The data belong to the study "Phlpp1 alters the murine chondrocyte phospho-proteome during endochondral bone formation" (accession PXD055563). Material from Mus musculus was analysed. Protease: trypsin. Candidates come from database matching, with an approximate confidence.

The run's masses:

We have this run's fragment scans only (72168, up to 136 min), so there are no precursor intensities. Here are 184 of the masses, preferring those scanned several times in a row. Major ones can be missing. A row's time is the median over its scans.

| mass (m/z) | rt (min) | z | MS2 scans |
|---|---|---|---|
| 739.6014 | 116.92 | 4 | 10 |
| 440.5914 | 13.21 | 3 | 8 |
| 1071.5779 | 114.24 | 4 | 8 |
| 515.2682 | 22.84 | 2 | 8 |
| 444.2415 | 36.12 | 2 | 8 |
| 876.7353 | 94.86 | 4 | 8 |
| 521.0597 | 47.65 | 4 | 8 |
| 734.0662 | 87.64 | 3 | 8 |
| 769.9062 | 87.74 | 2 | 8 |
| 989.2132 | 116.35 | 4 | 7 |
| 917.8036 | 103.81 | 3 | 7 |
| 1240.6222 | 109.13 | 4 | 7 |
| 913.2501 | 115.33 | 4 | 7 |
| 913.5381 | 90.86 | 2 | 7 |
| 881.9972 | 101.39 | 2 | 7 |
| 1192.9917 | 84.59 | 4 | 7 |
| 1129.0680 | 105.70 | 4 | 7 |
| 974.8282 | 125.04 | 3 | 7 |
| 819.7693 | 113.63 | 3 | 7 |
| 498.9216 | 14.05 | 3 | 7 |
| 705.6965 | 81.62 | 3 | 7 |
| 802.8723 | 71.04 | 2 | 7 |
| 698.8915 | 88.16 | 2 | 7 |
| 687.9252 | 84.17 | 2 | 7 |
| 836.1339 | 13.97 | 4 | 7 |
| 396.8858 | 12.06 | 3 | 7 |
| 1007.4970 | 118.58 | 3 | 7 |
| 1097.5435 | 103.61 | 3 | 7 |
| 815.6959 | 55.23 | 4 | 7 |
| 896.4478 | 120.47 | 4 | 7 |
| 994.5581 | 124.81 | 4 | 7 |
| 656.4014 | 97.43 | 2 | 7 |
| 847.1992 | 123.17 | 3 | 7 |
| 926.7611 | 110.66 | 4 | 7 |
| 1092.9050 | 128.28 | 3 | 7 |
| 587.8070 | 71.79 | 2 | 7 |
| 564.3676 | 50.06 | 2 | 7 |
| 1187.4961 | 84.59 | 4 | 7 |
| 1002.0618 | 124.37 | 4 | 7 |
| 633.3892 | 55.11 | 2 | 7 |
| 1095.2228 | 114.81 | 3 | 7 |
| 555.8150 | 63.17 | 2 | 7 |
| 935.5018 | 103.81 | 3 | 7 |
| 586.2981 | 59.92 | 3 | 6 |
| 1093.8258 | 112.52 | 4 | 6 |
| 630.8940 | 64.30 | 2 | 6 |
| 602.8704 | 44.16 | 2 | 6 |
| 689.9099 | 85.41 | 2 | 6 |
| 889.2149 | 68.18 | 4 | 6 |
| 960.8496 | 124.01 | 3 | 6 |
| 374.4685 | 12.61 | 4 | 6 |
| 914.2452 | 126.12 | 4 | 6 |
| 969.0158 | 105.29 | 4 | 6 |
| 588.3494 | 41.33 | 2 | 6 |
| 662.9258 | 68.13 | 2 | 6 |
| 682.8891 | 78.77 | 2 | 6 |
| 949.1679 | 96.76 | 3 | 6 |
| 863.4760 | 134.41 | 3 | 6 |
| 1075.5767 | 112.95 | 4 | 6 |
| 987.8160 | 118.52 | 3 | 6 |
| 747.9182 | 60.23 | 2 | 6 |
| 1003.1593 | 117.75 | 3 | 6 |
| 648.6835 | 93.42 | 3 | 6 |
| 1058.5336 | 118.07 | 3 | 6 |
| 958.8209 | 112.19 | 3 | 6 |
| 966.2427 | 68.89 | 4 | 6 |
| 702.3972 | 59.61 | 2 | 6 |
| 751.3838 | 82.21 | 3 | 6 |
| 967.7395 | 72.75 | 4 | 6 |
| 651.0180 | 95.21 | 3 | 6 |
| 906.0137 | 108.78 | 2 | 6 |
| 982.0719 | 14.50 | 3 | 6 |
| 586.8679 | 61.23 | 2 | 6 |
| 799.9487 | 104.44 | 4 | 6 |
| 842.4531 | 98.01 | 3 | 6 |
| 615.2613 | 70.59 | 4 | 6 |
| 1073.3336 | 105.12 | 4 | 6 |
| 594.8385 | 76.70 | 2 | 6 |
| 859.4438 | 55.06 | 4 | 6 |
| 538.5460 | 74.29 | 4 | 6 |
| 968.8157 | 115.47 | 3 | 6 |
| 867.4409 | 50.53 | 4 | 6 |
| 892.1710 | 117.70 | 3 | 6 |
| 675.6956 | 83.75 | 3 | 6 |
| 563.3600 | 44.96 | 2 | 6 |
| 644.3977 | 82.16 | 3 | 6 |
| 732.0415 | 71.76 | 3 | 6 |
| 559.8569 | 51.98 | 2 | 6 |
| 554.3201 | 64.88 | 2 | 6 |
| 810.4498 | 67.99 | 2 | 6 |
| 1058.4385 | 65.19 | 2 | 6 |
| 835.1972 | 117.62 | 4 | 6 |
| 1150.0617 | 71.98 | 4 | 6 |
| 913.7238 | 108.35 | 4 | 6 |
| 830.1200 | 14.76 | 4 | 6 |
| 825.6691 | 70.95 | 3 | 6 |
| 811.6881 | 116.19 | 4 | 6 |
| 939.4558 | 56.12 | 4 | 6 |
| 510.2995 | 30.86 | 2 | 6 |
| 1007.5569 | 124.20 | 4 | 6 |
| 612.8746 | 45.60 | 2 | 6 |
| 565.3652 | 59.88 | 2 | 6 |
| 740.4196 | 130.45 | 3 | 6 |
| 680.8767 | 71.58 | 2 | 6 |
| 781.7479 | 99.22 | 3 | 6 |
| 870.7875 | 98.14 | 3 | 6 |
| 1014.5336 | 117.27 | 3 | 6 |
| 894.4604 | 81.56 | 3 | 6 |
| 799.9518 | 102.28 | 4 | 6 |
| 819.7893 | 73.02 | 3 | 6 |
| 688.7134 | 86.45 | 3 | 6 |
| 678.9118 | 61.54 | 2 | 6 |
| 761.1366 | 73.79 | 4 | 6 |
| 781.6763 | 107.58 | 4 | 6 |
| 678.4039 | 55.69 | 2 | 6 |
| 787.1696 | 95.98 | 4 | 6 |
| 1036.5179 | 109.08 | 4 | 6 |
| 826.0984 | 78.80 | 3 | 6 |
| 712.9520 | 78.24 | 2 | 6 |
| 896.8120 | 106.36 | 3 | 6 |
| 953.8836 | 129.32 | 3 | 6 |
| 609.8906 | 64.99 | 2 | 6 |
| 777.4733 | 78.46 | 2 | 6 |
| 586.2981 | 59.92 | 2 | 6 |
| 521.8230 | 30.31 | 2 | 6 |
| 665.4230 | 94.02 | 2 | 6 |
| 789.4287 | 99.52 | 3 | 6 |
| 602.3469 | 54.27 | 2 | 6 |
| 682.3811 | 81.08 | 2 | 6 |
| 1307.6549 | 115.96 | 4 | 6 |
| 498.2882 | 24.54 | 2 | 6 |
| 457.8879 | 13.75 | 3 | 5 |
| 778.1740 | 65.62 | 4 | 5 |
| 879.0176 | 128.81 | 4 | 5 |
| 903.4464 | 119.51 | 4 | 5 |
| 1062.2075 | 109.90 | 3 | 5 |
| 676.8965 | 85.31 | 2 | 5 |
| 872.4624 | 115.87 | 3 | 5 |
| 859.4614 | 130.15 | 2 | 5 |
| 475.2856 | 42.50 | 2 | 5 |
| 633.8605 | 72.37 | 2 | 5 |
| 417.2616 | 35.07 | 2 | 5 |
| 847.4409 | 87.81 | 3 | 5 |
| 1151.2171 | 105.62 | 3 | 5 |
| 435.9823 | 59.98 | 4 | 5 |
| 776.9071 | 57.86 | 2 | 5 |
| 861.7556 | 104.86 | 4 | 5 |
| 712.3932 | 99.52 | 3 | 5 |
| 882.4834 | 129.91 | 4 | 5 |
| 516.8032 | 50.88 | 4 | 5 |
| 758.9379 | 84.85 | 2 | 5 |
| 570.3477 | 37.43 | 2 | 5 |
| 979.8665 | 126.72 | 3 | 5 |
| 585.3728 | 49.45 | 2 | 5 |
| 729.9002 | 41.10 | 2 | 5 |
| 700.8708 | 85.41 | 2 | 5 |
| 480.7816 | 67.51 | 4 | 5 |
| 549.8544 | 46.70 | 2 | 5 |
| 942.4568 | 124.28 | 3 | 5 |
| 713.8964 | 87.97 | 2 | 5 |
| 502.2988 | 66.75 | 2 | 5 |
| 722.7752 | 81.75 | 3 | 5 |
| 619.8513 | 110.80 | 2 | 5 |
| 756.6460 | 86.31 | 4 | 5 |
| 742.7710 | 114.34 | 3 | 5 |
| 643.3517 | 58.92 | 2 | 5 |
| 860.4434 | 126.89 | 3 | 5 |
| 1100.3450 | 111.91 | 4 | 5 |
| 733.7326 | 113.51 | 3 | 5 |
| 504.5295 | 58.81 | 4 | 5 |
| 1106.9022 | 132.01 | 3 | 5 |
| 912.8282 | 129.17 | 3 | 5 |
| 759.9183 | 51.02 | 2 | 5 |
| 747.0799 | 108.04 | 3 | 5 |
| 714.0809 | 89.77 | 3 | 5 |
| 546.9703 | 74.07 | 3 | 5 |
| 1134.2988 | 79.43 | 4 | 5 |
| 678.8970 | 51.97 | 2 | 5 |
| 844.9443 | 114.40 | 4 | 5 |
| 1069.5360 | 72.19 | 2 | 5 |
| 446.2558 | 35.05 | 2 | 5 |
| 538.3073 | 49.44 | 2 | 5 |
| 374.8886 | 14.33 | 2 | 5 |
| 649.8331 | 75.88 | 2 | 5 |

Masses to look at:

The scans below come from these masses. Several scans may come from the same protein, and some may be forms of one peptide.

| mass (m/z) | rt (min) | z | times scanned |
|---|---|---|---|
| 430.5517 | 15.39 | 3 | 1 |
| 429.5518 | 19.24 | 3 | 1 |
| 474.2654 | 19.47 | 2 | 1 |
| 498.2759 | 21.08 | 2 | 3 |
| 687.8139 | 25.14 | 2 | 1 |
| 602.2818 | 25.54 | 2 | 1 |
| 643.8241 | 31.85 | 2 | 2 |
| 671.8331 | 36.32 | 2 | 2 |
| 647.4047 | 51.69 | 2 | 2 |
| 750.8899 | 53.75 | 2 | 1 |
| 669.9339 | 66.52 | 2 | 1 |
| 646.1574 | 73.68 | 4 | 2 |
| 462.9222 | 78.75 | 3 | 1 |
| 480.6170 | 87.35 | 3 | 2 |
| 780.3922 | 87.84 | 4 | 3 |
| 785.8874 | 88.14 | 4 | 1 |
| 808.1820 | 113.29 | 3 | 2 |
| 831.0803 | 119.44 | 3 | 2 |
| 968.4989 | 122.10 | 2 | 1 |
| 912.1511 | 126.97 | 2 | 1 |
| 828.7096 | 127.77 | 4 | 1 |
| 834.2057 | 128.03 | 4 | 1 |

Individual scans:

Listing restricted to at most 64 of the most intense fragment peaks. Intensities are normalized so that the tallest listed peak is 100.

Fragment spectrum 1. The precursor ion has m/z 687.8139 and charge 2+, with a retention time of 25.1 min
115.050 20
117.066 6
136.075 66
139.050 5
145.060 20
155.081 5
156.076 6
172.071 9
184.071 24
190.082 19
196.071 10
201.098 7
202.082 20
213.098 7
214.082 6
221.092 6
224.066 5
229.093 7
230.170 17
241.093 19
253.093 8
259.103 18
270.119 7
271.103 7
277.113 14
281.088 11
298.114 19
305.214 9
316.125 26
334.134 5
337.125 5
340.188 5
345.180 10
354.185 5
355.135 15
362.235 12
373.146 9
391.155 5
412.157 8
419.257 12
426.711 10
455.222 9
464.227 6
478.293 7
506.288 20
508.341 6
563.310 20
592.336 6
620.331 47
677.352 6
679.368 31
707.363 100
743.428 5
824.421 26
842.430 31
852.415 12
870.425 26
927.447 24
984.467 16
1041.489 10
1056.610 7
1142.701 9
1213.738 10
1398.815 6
Candidate: [+304.2071]-GGSGGSYGGGGSGGG
Certainty: almost certain, 99%
Peak labels: y2-H2O 115.050, internal GS-CO 117.066, Y immonium 136.075, internal GS 145.060, y3-H2O 172.071, internal GSG-H2O 184.071, y3 190.082, internal GSG 202.082, internal YG 221.092, internal GGGG 229.093, y4-H2O 259.103, y4 277.113, whole tag 305.214, y5-H2O 316.125, y5 334.134, b1 362.235, y6-H2O 373.146, y6 391.155, b2 419.257, a3 478.293, b3 506.288, b4 563.310, a5 592.336, b5 620.331, a6 679.368, b6 707.363, a7 842.430, b7-H2O 852.415, b7 870.425, b8 927.447, b9 984.467, b10 1041.489

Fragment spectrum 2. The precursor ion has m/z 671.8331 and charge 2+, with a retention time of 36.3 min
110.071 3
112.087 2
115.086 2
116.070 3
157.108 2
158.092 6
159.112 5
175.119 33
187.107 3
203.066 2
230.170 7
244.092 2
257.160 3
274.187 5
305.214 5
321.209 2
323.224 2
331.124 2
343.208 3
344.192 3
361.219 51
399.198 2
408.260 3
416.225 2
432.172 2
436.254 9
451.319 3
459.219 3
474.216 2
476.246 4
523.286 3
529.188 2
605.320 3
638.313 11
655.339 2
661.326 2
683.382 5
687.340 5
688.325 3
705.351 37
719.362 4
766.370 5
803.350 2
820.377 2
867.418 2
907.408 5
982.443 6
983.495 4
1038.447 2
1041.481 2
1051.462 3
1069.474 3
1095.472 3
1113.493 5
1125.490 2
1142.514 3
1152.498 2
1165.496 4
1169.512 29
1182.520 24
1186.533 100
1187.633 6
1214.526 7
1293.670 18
Candidate: [+304.2071]-MSDQTDSVR
Certainty: almost certain, 99%
Peak labels: R-NH3 immonium 112.087, y1-H2O 157.108, y1-NH3 158.092, internal SV-CO 159.112, y1 175.119, internal SV 187.107, internal SD 203.066, internal DQ 244.092, y2-NH3 257.160, y2 274.187, whole tag 305.214, internal SDQ 331.124, y3-H2O 343.208, y3-NH3 344.192, y3 361.219, a1 408.260, internal SDQT 432.172, b1 436.254, y4-NH3 459.219, y4 476.246, b2 523.286, b3 638.313, y6-H2O 687.340, y6-NH3 688.325, y6 705.351, b4 766.370, y7-NH3 803.350, y7 820.377, b5 867.418, y8 907.408, b6 982.443, a7 1041.481, b7-H2O 1051.462, b7 1069.474

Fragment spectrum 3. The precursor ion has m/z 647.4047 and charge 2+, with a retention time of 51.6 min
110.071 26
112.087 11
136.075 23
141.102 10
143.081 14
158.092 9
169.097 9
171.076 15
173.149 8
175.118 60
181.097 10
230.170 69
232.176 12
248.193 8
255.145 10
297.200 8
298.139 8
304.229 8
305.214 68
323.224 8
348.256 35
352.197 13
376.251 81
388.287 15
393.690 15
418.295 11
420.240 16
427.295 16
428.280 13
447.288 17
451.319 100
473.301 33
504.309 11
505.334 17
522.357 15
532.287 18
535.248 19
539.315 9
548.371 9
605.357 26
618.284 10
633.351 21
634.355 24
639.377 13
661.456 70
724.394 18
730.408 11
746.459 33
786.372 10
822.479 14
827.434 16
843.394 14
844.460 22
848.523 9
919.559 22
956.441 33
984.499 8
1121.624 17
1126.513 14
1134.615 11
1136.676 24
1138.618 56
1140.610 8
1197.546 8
Candidate: [+304.2071]-AAGEPIK[+304.2071]
Certainty: highly likely, 95%
Peak labels: whole tag 305.214, a1 348.256, b1 376.251, b2 447.288, y1 451.319, b3 504.309, a4 605.357, b4 633.351, y3 661.456, b5 730.408

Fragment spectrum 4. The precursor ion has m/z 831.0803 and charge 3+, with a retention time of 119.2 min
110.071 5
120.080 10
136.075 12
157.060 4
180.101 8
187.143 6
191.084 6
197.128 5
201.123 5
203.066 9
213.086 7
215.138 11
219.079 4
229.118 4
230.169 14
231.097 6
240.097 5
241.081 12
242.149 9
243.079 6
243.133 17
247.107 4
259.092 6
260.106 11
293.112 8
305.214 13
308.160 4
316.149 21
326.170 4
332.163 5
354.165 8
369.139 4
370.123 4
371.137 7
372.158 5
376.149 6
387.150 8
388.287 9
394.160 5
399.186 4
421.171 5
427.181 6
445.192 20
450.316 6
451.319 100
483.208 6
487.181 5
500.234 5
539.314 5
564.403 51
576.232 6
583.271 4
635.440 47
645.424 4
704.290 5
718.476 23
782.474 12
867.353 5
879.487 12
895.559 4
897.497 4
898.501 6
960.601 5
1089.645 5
Candidate: SDLEMQYETLQEELM[+15.9949]ALK[+304.2071]
Certainty: almost certain, 99%
Peak labels: Y immonium 136.075, internal TL-CO 187.143, internal M[+15.9949]A-CO 191.084, internal TL-H2O 197.128, internal DL-CO 201.123, b2 203.066, internal ET-H2O 213.086, internal TL 215.138, internal M[+15.9949]A 219.079, internal DL 229.118, internal ET 231.097, internal EE-H2O 241.081, internal LQ 242.149, internal LE 243.133, internal EE 259.092, internal MQ 260.106, internal YE 293.112, whole tag 305.214, b3 316.149, internal LM[+15.9949]A 332.163, internal QEE-H2O 369.139, internal YET-H2O 376.149, internal QEE 387.150, internal YET 394.160, internal QYE 421.171, b4-H2O 427.181, b4 445.192, y1 451.319, internal LQEE 500.234, y2 564.403, b5 576.232, y3 635.440, b6 704.290, y4-CH4SO 718.476, y4 782.474, b7 867.353, y5 895.559, y6-CH4SO 960.601, y7-CH4SO 1089.645

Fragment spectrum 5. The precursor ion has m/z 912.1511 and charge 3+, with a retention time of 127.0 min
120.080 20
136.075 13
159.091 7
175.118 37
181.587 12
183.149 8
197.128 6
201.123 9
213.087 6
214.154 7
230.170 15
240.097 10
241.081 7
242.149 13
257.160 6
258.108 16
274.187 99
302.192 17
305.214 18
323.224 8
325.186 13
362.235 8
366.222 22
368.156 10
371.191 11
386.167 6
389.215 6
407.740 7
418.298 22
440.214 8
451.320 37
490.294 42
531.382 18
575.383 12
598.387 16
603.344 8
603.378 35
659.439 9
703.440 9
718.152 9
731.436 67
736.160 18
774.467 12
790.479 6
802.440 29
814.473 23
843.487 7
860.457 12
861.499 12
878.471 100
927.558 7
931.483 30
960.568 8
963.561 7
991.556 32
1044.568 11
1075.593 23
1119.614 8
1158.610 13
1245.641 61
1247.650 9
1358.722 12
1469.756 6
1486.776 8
Candidate: [+304.2071]-GQLQM[+15.9949]IQEQISNLEAQITDVR
Certainty: almost certain, 99%
Peak labels: y1 175.118, internal IS 201.123, internal QL-CO 214.154, internal QE-H2O 240.097, internal QL 242.149, y2-NH3 257.160, internal QE 258.108, y2 274.187, whole tag 305.214, b1 362.235, internal QEQ-H2O 368.156, internal IQE 371.191, internal QEQ 386.167, y3 389.215, b2 490.294, a3 575.383, y5 603.344, b3 603.378, a4 703.440, b4 731.436, y7 802.440, b5-CH4SO 814.473, b5-H2O 860.457, b5 878.471, b6-CH4SO 927.558, y8 931.483, a6 963.561, b6 991.556, y9 1044.568, b7 1119.614, y10 1158.610, y11 1245.641, y12 1358.722, y13-NH3 1469.756, y13 1486.776

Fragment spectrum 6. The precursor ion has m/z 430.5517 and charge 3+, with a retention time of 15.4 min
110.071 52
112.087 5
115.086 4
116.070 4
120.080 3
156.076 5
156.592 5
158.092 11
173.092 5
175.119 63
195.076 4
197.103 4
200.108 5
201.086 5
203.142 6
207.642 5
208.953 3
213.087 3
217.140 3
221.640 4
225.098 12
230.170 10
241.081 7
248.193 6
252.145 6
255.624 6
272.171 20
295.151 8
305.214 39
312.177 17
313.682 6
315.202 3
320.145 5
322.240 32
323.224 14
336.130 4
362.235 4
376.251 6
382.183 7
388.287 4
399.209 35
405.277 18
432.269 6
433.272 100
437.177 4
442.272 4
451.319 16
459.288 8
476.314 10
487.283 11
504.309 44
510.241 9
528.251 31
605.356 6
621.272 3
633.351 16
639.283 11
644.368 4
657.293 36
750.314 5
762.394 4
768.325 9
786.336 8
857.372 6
Candidate: [+304.2071]-QAEEESHR
Certainty: almost certain, 99%
Peak labels: H immonium 110.071, R-NH3 immonium 112.087, y2 2+ 156.592, y1-NH3 158.092, internal AE-CO 173.092, y1 175.119, internal SH-CO 197.103, y3 2+ 200.108, internal AE 201.086, internal SH 225.098, y4-H2O 2+ 255.624, y2-NH3 295.151, whole tag 305.214, y2 312.177, y5-H2O 2+ 320.145, y3-NH3 382.183, y3 399.209, a1 405.277, b1 433.272, a2 476.314, b2-NH3 487.283, b2 504.309, y4-H2O 510.241, y4 528.251, a3 605.356, b3 633.351, y5-H2O 639.283, y5 657.293, b4 762.394, y6-H2O 768.325, y6 786.336, y7 857.372

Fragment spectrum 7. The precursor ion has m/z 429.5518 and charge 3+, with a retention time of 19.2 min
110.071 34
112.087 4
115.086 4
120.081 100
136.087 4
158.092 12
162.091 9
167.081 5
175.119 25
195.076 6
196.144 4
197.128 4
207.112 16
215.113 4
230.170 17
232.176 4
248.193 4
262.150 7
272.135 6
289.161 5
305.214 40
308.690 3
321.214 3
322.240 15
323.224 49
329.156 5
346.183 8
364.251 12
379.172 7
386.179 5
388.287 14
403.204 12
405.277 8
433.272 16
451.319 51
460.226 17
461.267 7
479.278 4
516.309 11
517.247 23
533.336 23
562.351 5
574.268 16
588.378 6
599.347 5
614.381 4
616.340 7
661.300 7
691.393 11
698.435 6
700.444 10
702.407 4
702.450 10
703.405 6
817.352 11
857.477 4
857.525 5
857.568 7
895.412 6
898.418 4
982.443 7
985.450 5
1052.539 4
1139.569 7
Candidate: [+304.2071]-FSSSGGGGGGGR
Certainty: almost certain, 99%
Peak labels: R-NH3 immonium 112.087, F immonium 120.081, y1-NH3 158.092, y1 175.119, y2-NH3 215.113, y3-NH3 272.135, y3 289.161, whole tag 305.214, y4-NH3 329.156, y4 346.183, y5-NH3 386.179, y5 403.204, y6 460.226, y7 517.247, y8 574.268, y9 661.300, y11-H2O 817.352

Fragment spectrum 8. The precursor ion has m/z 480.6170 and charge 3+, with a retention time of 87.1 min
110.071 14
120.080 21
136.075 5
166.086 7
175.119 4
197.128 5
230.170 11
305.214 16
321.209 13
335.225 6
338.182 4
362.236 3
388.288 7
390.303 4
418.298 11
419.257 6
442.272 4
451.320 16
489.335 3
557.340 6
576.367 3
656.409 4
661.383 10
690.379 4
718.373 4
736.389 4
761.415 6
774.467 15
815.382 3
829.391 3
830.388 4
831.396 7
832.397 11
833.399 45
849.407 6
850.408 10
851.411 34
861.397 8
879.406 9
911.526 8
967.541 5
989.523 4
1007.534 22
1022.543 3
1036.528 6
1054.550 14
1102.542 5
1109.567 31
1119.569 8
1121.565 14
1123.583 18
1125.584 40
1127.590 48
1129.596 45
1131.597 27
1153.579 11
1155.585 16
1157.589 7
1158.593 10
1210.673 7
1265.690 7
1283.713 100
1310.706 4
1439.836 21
Candidate: [+304.2071]-LASYLDK[+304.2071] with a sodium ion in place of a proton (+21.982 Da) (unlocalised)
Certainty: less likely, 30%
Other candidates: another sequence or form (more likely than not, 70%)
Peak labels: Y immonium 136.075, whole tag 305.214, a1 390.303, b1 418.298, y1 451.320, b2 489.335, b3 576.367, b6 989.523, y6 1022.543, precursor 1439.836

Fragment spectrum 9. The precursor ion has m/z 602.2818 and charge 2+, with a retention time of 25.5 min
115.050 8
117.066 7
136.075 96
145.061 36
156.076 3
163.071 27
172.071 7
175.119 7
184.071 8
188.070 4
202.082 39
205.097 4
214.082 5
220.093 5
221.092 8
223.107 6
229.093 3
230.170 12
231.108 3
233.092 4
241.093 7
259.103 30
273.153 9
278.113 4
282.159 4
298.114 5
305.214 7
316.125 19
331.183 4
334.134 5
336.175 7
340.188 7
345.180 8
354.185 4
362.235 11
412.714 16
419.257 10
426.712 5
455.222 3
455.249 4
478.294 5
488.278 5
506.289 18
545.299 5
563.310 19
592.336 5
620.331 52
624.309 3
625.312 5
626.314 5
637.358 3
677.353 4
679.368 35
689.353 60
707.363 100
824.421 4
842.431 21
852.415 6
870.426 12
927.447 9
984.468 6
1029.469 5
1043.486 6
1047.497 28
Relative to scan 1, the neutral mass is about 171.06 Da lighter. Recurring here: scan 1's b2, b3, b4, b5, b6, b7, b8 and b9. Moved by the same mass: scan 1's y5 to 163.071 (y2 here), y6 to 220.093 (y3 here).
Candidate: [+304.2071]-GGSGGSYGGGGS
Certainty: almost certain, 99%
Peak labels: internal GG 115.050, Y immonium 136.075, y2-H2O 145.061, y2 163.071, internal GGG 172.071, y3-H2O 202.082, y3 220.093, internal YG 221.092, internal GGGG 229.093, y4-H2O 259.103, internal YGG 278.113, whole tag 305.214, y5-H2O 316.125, y5 334.134, b1 362.235, b2 419.257, a3 478.294, b3-H2O 488.278, b3 506.289, b4-H2O 545.299, b4 563.310, a5 592.336, b5 620.331, a6 679.368, b6-H2O 689.353, b6 707.363, a7 842.431, b7-H2O 852.415, b7 870.426, b8 927.447, b9 984.468

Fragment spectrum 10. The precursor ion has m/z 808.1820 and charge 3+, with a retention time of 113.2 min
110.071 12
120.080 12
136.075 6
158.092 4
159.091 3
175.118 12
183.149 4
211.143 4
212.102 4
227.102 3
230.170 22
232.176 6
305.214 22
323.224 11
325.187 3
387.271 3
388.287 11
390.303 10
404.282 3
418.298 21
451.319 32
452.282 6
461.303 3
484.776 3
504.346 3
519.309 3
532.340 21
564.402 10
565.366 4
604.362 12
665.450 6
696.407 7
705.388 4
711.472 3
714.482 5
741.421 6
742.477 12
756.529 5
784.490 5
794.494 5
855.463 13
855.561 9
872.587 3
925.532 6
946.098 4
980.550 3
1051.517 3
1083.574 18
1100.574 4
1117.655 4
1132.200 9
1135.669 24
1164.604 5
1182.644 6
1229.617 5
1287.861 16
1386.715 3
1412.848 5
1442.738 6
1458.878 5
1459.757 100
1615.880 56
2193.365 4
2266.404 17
Candidate: [+304.2071]-LNPIIK[+304.2071]PLMETIK[+304.2071]
Certainty: almost certain, 99%
Peak labels: whole tag 305.214, internal NPI 325.187, a1 390.303, b1 418.298, y1 451.319, a2 504.346, b2 532.340, y2 564.402, y3 665.450, a4 714.482, b4 742.477, internal PIIK[+304.2071] 756.529, y8 2+ 784.490, y4 794.494, b5 855.561, y5 925.532, y11 2+ 946.098, y7-H2O 1117.655, y7 1135.669, b6 1287.861

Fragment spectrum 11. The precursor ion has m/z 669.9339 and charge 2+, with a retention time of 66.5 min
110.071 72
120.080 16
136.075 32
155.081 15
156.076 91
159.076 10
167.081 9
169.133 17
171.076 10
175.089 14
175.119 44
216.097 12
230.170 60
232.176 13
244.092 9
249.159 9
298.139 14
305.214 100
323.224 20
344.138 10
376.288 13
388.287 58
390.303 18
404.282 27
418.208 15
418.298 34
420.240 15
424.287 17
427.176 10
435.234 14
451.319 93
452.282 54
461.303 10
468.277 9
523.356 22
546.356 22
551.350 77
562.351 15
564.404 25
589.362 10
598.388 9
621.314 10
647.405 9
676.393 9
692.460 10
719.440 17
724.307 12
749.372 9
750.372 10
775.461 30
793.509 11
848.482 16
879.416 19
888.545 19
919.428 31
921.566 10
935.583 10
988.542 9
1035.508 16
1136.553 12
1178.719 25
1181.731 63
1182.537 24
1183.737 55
Candidate: [+304.2071]-VGQSVLK[+304.2071]
Certainty: highly likely, 95%
Peak labels: whole tag 305.214, a1 376.288, b1 404.282, y1 451.319, b2 461.303, y2 564.404, b3 589.362, b4 676.393, b5 775.461, b6 888.545, y6 935.583

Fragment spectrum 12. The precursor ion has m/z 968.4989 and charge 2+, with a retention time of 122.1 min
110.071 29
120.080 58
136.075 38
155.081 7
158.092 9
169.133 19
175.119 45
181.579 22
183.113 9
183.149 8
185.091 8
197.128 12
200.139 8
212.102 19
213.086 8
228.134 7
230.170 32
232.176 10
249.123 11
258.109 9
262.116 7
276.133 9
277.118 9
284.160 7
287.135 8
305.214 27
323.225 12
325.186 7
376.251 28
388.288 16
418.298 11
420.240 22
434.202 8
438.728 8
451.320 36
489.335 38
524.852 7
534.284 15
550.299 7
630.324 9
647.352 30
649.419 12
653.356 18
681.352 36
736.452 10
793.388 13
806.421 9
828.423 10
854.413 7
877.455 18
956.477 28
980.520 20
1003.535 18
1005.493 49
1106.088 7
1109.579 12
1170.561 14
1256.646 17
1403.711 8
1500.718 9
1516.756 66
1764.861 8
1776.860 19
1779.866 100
Candidate: [+304.2071]-DNFFQVFSPVFER
Certainty: almost certain, 99%
Peak labels: F immonium 120.080, y1-NH3 158.092, y1 175.119, internal SPV 284.160, y2-NH3 287.135, whole tag 305.214, b1 420.240, y3-NH3 434.202, b2 534.284, y4 550.299, y5-NH3 630.324, y5 647.352, a3 653.356, b3 681.352, b4 828.423, b5 956.477, y8 980.520, y12 1516.756

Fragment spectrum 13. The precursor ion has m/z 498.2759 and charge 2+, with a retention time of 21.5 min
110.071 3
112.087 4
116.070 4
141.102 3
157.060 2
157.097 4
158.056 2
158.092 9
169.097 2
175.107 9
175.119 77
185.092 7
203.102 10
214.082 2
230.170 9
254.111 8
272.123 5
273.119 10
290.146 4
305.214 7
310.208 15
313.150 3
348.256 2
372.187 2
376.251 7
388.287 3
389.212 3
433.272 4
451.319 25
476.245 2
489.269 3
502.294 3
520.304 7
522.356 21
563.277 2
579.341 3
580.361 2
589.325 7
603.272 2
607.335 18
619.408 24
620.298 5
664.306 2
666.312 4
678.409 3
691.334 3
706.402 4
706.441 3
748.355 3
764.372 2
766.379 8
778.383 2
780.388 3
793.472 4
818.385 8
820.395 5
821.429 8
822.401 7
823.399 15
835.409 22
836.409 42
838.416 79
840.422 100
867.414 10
Candidate: [+304.2071]-AGSSVDR
Certainty: almost certain, 99%
Peak labels: R-NH3 immonium 112.087, y1-NH3 158.092, y1 175.119, y2-NH3 273.119, y2 290.146, whole tag 305.214, a1 348.256, y3-NH3 372.187, b1 376.251, y3 389.212, b2 433.272, y4 476.245, precursor-H2O 2+ 489.269, b3-H2O 502.294, b3 520.304, y5 563.277, a4 579.341, b4-H2O 589.325, y6-NH3 603.272, b4 607.335, y6 620.298, a5 678.409, b5 706.402, b6 821.429

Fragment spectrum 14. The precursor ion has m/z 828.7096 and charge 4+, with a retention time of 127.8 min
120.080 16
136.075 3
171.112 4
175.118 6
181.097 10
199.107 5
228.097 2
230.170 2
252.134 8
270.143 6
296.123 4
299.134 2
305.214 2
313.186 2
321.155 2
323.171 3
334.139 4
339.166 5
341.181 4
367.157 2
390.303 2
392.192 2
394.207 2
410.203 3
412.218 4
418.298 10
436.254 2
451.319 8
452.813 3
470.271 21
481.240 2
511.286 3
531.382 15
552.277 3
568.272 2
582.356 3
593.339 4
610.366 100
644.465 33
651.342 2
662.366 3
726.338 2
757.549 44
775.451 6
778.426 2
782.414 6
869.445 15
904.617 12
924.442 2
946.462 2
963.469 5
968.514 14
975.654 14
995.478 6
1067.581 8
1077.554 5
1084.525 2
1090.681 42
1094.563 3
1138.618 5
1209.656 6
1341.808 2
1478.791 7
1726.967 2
Candidate: [+304.2071]-LLLLFADPTASASASAPTAAAVVSGDPGPALR
Certainty: almost certain, 99%
Peak labels: F immonium 120.080, internal AV 171.112, y1 175.118, internal PT-H2O 181.097, internal PT 199.107, internal PGP 252.134, internal PTA 270.143, whole tag 305.214, internal AAAV 313.186, internal PGPA 323.171, internal FAD 334.139, internal APTA 341.181, a1 390.303, internal PTAAA 412.218, b1 418.298, internal PGPAL 436.254, internal PTAAAV 511.286, b2 531.382, y6-NH3 593.339, y6 610.366, b3 644.465, b4 757.549, y8 782.414, y9 869.445, b5 904.617, y10 968.514, b6 975.654, y11 1067.581, b7 1090.681, y12 1138.618, y13 1209.656, b10-H2O 1341.808, y16 1478.791

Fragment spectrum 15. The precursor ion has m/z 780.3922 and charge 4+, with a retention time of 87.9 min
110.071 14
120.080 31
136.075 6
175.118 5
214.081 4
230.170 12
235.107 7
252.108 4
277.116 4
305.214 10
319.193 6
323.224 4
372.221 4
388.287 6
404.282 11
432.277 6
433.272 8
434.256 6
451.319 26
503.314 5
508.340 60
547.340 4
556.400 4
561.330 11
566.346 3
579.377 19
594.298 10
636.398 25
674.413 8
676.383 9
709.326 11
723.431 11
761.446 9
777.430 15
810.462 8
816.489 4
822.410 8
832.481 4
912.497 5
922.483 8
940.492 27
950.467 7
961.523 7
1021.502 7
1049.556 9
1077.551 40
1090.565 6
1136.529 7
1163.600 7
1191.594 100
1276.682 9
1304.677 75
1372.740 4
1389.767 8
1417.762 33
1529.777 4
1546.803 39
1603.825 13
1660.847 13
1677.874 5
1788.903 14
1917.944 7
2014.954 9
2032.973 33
Candidate: [+304.2071]-EIETYHNLLEGGQEDFESSGAGK[+304.2071]
Certainty: almost certain, 99%
Peak labels: H immonium 110.071, F immonium 120.080, Y immonium 136.075, internal HN 252.108, internal FE 277.116, whole tag 305.214, b1 434.256, y1 451.319, y2 508.340, b2 547.340, y3 579.377, y4 636.398, b3 676.383, y5 723.431, b4 777.430, y6 810.462, b12-NH3 2+ 822.410, a5 912.497, b5-H2O 922.483, b5 940.492, b14-H2O 2+ 950.467, y17 2+ 1021.502, a6 1049.556, b6 1077.551, a7 1163.600, b7 1191.594, a8 1276.682, b8 1304.677, a9 1389.767, b9 1417.762, b10-NH3 1529.777, b10 1546.803, b11 1603.825, b12 1660.847, b13 1788.903, b14 1917.944, b15-H2O 2014.954, b15 2032.973

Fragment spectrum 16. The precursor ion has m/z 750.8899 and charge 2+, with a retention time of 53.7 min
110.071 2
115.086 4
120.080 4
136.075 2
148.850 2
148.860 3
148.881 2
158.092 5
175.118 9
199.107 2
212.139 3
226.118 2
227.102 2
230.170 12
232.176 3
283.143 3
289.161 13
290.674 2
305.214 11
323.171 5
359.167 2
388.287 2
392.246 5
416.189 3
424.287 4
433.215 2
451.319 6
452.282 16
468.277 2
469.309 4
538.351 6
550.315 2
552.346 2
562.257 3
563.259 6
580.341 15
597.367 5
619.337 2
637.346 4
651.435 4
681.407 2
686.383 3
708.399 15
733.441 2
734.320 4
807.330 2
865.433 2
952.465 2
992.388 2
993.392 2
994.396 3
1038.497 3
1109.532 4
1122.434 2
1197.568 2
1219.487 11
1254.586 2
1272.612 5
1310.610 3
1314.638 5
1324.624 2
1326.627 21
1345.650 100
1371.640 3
Candidate: [+304.2071]-SASSLGGGFGGGSR
Certainty: highly likely, 90%
Peak labels: F immonium 120.080, y1-NH3 158.092, y1 175.118, whole tag 305.214, y4-NH3 359.167, b1 392.246, y5-NH3 416.189, y5 433.215, b3 550.315, y6-NH3 563.259, b4-H2O 619.337, b4 637.346, y9-NH3 734.320, y12 1038.497, y13 1109.532

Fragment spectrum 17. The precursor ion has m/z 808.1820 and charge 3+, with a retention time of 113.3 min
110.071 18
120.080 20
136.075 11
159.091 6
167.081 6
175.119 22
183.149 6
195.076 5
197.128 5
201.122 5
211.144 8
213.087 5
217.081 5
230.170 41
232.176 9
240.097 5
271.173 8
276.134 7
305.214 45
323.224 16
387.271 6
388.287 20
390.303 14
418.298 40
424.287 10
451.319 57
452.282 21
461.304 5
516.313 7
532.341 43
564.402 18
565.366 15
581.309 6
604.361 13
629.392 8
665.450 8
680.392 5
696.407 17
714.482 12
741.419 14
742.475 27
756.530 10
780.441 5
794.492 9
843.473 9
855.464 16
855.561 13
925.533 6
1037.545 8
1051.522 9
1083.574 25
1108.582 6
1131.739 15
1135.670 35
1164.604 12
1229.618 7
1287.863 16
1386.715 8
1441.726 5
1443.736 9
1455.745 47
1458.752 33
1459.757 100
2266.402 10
Same precursor as scan 10 and at about the same time. Shared peaks include scan 10's b5, b6, y1, y2, y3, y4, y5 and y7.
Candidate: [+304.2071]-LNPIIK[+304.2071]PLMETIK[+304.2071]
Certainty: almost certain, 99%
Peak labels: whole tag 305.214, a1 390.303, b1 418.298, y1 451.319, b2 532.341, y2 564.402, b3 629.392, y3 665.450, a4 714.482, b4 742.475, internal PIIK[+304.2071] 756.530, y4 794.492, b5 855.561, y5 925.533, y7 1135.670, b6 1287.863

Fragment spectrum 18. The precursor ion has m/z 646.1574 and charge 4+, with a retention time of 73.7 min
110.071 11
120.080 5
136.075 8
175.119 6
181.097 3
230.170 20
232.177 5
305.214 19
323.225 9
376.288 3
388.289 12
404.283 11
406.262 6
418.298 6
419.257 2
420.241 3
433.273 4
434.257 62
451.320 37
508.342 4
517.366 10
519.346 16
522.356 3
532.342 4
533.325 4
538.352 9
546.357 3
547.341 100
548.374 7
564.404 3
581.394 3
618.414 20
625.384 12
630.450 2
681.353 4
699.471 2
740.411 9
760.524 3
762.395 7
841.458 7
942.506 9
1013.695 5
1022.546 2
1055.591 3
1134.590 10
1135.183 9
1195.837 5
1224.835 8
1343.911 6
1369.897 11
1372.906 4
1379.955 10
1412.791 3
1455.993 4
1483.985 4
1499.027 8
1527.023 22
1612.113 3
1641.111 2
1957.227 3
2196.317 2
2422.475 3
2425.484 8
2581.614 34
Candidate: [+304.2071]-K[+304.2071]K[+304.2071]PLFITTDSSK[+304.2071]
Certainty: almost certain, 99%
Peak labels: F immonium 120.080, whole tag 305.214, y1 451.320, y2 538.352, y3 625.384, y4 740.411, y5 841.458, y6 942.506, y7 1055.591, b4 1379.955, y10 1412.791, a5 1499.027, b5 1527.023, b9 1957.227, precursor 2581.614

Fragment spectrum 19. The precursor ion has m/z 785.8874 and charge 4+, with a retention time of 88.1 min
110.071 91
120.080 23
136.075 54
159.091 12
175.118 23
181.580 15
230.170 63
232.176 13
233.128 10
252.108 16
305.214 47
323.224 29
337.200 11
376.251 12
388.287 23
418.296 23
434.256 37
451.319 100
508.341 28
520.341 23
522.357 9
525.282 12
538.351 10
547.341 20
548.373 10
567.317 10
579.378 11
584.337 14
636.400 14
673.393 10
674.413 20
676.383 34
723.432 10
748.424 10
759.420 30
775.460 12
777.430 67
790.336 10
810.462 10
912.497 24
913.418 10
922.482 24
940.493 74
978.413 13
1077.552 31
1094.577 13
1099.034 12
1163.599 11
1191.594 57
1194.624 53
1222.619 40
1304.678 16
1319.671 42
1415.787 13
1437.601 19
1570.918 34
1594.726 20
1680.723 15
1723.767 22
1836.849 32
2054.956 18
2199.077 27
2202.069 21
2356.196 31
Relative to scan 15, this peptide measures about 21.98 Da heavier. Shared peaks include scan 15's b7, b8, y1, y2, y3, y4, y5 and y6. Moved by the same mass: that scan's b15 to 2054.956.
Candidate: [+304.2071]-EIETYHNLLEGGQEDFESSGAGK[+304.2071] plus a sodium ion in place of a proton (+21.982 Da), site not determined
Certainty: highly likely, 90%
Peak labels: H immonium 110.071, F immonium 120.080, Y immonium 136.075, internal HN 252.108, whole tag 305.214, b1 434.256, y1 451.319, y2 508.341, b2 547.341, y3 579.378, y4 636.400, b3 676.383, y5 723.432, b4-H2O 759.420, b4 777.430, y6 810.462, a5 912.497, b5-H2O 922.482, b5 940.493, b6 1077.552, a7 1163.599, b7 1191.594, b8 1304.678, y13 1594.726, y14 1723.767, y15 1836.849, b15 2054.956

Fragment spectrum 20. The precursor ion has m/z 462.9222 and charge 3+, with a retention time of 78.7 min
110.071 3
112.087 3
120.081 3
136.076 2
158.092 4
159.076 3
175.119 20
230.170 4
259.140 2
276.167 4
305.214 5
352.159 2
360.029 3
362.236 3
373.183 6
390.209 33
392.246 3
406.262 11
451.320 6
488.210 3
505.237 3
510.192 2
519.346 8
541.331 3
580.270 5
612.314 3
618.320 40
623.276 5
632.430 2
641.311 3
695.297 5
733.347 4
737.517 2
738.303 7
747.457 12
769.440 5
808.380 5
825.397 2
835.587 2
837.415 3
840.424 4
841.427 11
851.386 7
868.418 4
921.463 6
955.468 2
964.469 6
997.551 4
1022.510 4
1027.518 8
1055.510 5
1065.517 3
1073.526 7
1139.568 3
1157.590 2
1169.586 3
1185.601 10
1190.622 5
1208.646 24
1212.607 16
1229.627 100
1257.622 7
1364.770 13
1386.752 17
Candidate: [+304.2071]-TLLDIDNTR and a sodium ion in place of a proton (+21.982 Da), position not fixed by the fragments
Certainty: highly likely, 90%
Peak labels: R-NH3 immonium 112.087, y1-NH3 158.092, y1 175.119, y2-NH3 259.140, y2 276.167, whole tag 305.214, y3-NH3 373.183, y3 390.209, b1 406.262, y4-NH3 488.210, y4 505.237, b2 519.346, y5 618.320, b3 632.430, y6-NH3 738.303, b4 769.440, y7-NH3 851.386, y7 868.418, y8-NH3 964.469, b6 997.551, precursor 1386.752

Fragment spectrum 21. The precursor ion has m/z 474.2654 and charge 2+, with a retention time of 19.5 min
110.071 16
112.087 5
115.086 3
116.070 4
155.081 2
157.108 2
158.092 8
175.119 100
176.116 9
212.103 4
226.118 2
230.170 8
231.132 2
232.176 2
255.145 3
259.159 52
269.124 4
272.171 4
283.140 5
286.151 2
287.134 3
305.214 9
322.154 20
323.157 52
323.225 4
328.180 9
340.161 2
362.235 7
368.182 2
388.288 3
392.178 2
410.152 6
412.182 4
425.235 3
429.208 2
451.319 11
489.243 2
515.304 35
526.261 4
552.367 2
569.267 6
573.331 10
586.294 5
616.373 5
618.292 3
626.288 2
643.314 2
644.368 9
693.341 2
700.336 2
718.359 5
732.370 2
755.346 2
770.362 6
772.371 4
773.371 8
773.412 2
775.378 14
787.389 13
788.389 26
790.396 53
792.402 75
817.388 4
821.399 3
Candidate: [+304.2071]-GPGGAER
Certainty: almost certain, 98%
Peak labels: R-NH3 immonium 112.087, y1-H2O 157.108, y1-NH3 158.092, y1 175.119, internal PGG 212.103, internal PGGA 283.140, y2-H2O 286.151, y2-NH3 287.134, whole tag 305.214, b1 362.235, internal PGGAE 412.182, y5 489.243, y6-NH3 569.267, b4 573.331, y6 586.294, a5 616.373, b5 644.368, b6 773.412

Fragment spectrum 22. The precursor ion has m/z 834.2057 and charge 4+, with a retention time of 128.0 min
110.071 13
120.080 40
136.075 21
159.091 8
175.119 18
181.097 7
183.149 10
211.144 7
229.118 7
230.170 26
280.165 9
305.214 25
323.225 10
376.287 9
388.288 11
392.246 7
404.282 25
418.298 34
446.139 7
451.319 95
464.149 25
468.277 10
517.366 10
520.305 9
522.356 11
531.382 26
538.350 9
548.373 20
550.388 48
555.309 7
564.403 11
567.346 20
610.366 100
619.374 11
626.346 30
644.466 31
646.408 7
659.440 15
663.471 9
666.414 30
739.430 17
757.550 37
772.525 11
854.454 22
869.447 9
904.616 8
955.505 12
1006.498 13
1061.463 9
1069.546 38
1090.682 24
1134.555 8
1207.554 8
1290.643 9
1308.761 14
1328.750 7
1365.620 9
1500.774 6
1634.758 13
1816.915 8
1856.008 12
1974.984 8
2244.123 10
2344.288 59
Candidate: [+304.2071]-LLLLFADPTASASASAPTAAAVVSGDPGPALR with a sodium ion in place of a proton (+21.982 Da); the site is not settled
Certainty: about even, 40%
Other candidates: another sequence or form (about even, 60%)
Peak labels: F immonium 120.080, y1 175.119, whole tag 305.214, b1 418.298, b2 531.382, y6 610.366, b3 644.466, b4 757.550, b5 904.616, b7 1090.682, y16 1500.774, y20 1816.915, y22 1974.984, y25 2244.123, b22 2344.288

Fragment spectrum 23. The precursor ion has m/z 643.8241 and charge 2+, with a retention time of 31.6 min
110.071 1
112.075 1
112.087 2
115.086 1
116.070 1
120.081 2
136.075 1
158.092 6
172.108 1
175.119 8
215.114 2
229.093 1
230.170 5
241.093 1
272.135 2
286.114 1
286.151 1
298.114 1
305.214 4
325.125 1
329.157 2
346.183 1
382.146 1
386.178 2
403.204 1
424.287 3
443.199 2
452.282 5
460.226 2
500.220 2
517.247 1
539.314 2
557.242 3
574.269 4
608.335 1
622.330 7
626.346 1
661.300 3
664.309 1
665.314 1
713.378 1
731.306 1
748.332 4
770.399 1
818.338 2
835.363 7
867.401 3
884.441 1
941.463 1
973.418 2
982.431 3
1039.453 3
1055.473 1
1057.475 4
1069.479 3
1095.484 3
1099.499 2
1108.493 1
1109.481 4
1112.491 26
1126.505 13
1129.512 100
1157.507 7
Same neutral mass as scan 7, at another charge, but 12 min later. Shared peaks include that scan's y1, y4, y5, y6, y7, y8 and y9.
Candidate: [+304.2071]-FSSSGGGGGGGR
Certainty: almost certain, 99%
Peak labels: R-NH3 immonium 112.087, F immonium 120.081, y1-NH3 158.092, y1 175.119, y2-NH3 215.114, internal GGGG 229.093, y3-NH3 272.135, whole tag 305.214, y4-NH3 329.157, y4 346.183, y5-NH3 386.178, y5 403.204, a1 424.287, y6-NH3 443.199, b1 452.282, y6 460.226, y7-NH3 500.220, y7 517.247, b2 539.314, y8-NH3 557.242, y8 574.269, b3-H2O 608.335, b3 626.346, y9 661.300, b4 713.378, y10-NH3 731.306, y10 748.332, b5 770.399, y11-NH3 818.338, y11 835.363, b7 884.441, b8 941.463

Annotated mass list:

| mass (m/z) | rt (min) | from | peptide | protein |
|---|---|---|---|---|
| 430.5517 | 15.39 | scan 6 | [+304.2071]-QAEEESHR | Dnttip1 |
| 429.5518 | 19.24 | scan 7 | [+304.2071]-FSSSGGGGGGGR | KRT9 of Homo sapiens (or a close relative), a contaminant |
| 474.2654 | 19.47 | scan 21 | [+304.2071]-GPGGAER | Dnttip1 |
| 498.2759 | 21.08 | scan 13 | [+304.2071]-AGSSVDR | Kdm3b |
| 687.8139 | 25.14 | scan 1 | [+304.2071]-GGSGGSYGGGGSGGG | KRT9 of Homo sapiens (or a close relative), a contaminant |
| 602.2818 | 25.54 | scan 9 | [+304.2071]-GGSGGSYGGGGS | KRT9 of Homo sapiens (or a close relative), a contaminant |
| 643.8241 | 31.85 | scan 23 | [+304.2071]-FSSSGGGGGGGR | KRT9 of Homo sapiens (or a close relative), a contaminant |
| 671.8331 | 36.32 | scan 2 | [+304.2071]-MSDQTDSVR | Btaf1 |
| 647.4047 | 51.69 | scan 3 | [+304.2071]-AAGEPIK[+304.2071] | Dnajc2 |
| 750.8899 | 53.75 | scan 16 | [+304.2071]-SASSLGGGFGGGSR | KRT9 of Homo sapiens (or a close relative), a contaminant |
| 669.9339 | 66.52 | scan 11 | [+304.2071]-VGQSVLK[+304.2071] | Kdm3b |
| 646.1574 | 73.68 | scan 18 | [+304.2071]-K[+304.2071]K[+304.2071]PLFITTDSSK[+304.2071] | Kdm3b |
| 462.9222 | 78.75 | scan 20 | [+304.2071]-TLLDIDNTR with a sodium ion in place of a proton (+21.982 Da); the site is not settled | KRT9 of Homo sapiens (or a close relative), a contaminant |
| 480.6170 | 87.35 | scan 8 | [+304.2071]-LASYLDK[+304.2071] plus a sodium ion in place of a proton (+21.982 Da), site not determined (only a guess) | KRT9 of Homo sapiens (or a close relative), a contaminant, if the peptide is right |
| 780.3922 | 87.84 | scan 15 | [+304.2071]-EIETYHNLLEGGQEDFESSGAGK[+304.2071] | KRT9 of Homo sapiens (or a close relative), a contaminant |
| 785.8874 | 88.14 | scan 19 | [+304.2071]-EIETYHNLLEGGQEDFESSGAGK[+304.2071], carrying a sodium ion in place of a proton (+21.982 Da) at an undetermined site | KRT9 of Homo sapiens (or a close relative), a contaminant |
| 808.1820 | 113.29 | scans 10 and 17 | [+304.2071]-LNPIIK[+304.2071]PLMETIK[+304.2071] | Btaf1 |
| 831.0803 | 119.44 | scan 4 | SDLEMQYETLQEELM[+15.9949]ALK[+304.2071] | KRT9 of Homo sapiens (or a close relative), a contaminant |
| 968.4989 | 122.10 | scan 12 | [+304.2071]-DNFFQVFSPVFER | Dnajc2 |
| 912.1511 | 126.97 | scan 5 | [+304.2071]-GQLQM[+15.9949]IQEQISNLEAQITDVR | KRT9 of Homo sapiens (or a close relative), a contaminant |
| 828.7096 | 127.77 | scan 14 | [+304.2071]-LLLLFADPTASASASAPTAAAVVSGDPGPALR | Kdm3b |
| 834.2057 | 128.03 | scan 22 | [+304.2071]-LLLLFADPTASASASAPTAAAVVSGDPGPALR, carrying a sodium ion in place of a proton (+21.982 Da) at an undetermined site (only a guess) | Kdm3b, if the peptide is right |

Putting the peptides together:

- Scans 1, 4, 5, 7, 9, 15, 16, 19, 20 and 23: 8 peptides of Keratin, type I cytoskeletal 9 (KRT9, P35527, Homo sapiens), a common contaminant. These scans cover residues 35-46, 82-95, 225-233, 272-289, 407-427, 450-472 and 491-505 of its 623 residues. Scan 8 may belong here too.
- Scans 2, 10 and 17: 2 peptides of B-TFIID TATA-box binding protein associated factor 1 (Btaf1, E9QAE3). These scans cover residues 873-885 and 1194-1202 of its 1848 residues.
- Scans 3 and 12: 2 peptides of DnaJ homolog subfamily C member 2 (Dnajc2, P54103). These scans cover residues 125-131 and 176-188 of its 621 residues.
- Scans 6 and 21: 2 peptides of Deoxynucleotidyltransferase terminal-interacting protein 1 (Dnttip1, Q99LB0). These scans cover residues 12-18 and 151-158 of its 328 residues.
- Scans 11, 13, 14 and 18: 4 peptides of Lysine-specific demethylase 3B (Kdm3b, Q6ZPY7). These scans cover residues 13-44, 586-592, 690-701 and 878-884 of its 1762 residues. Scan 22 may belong here too.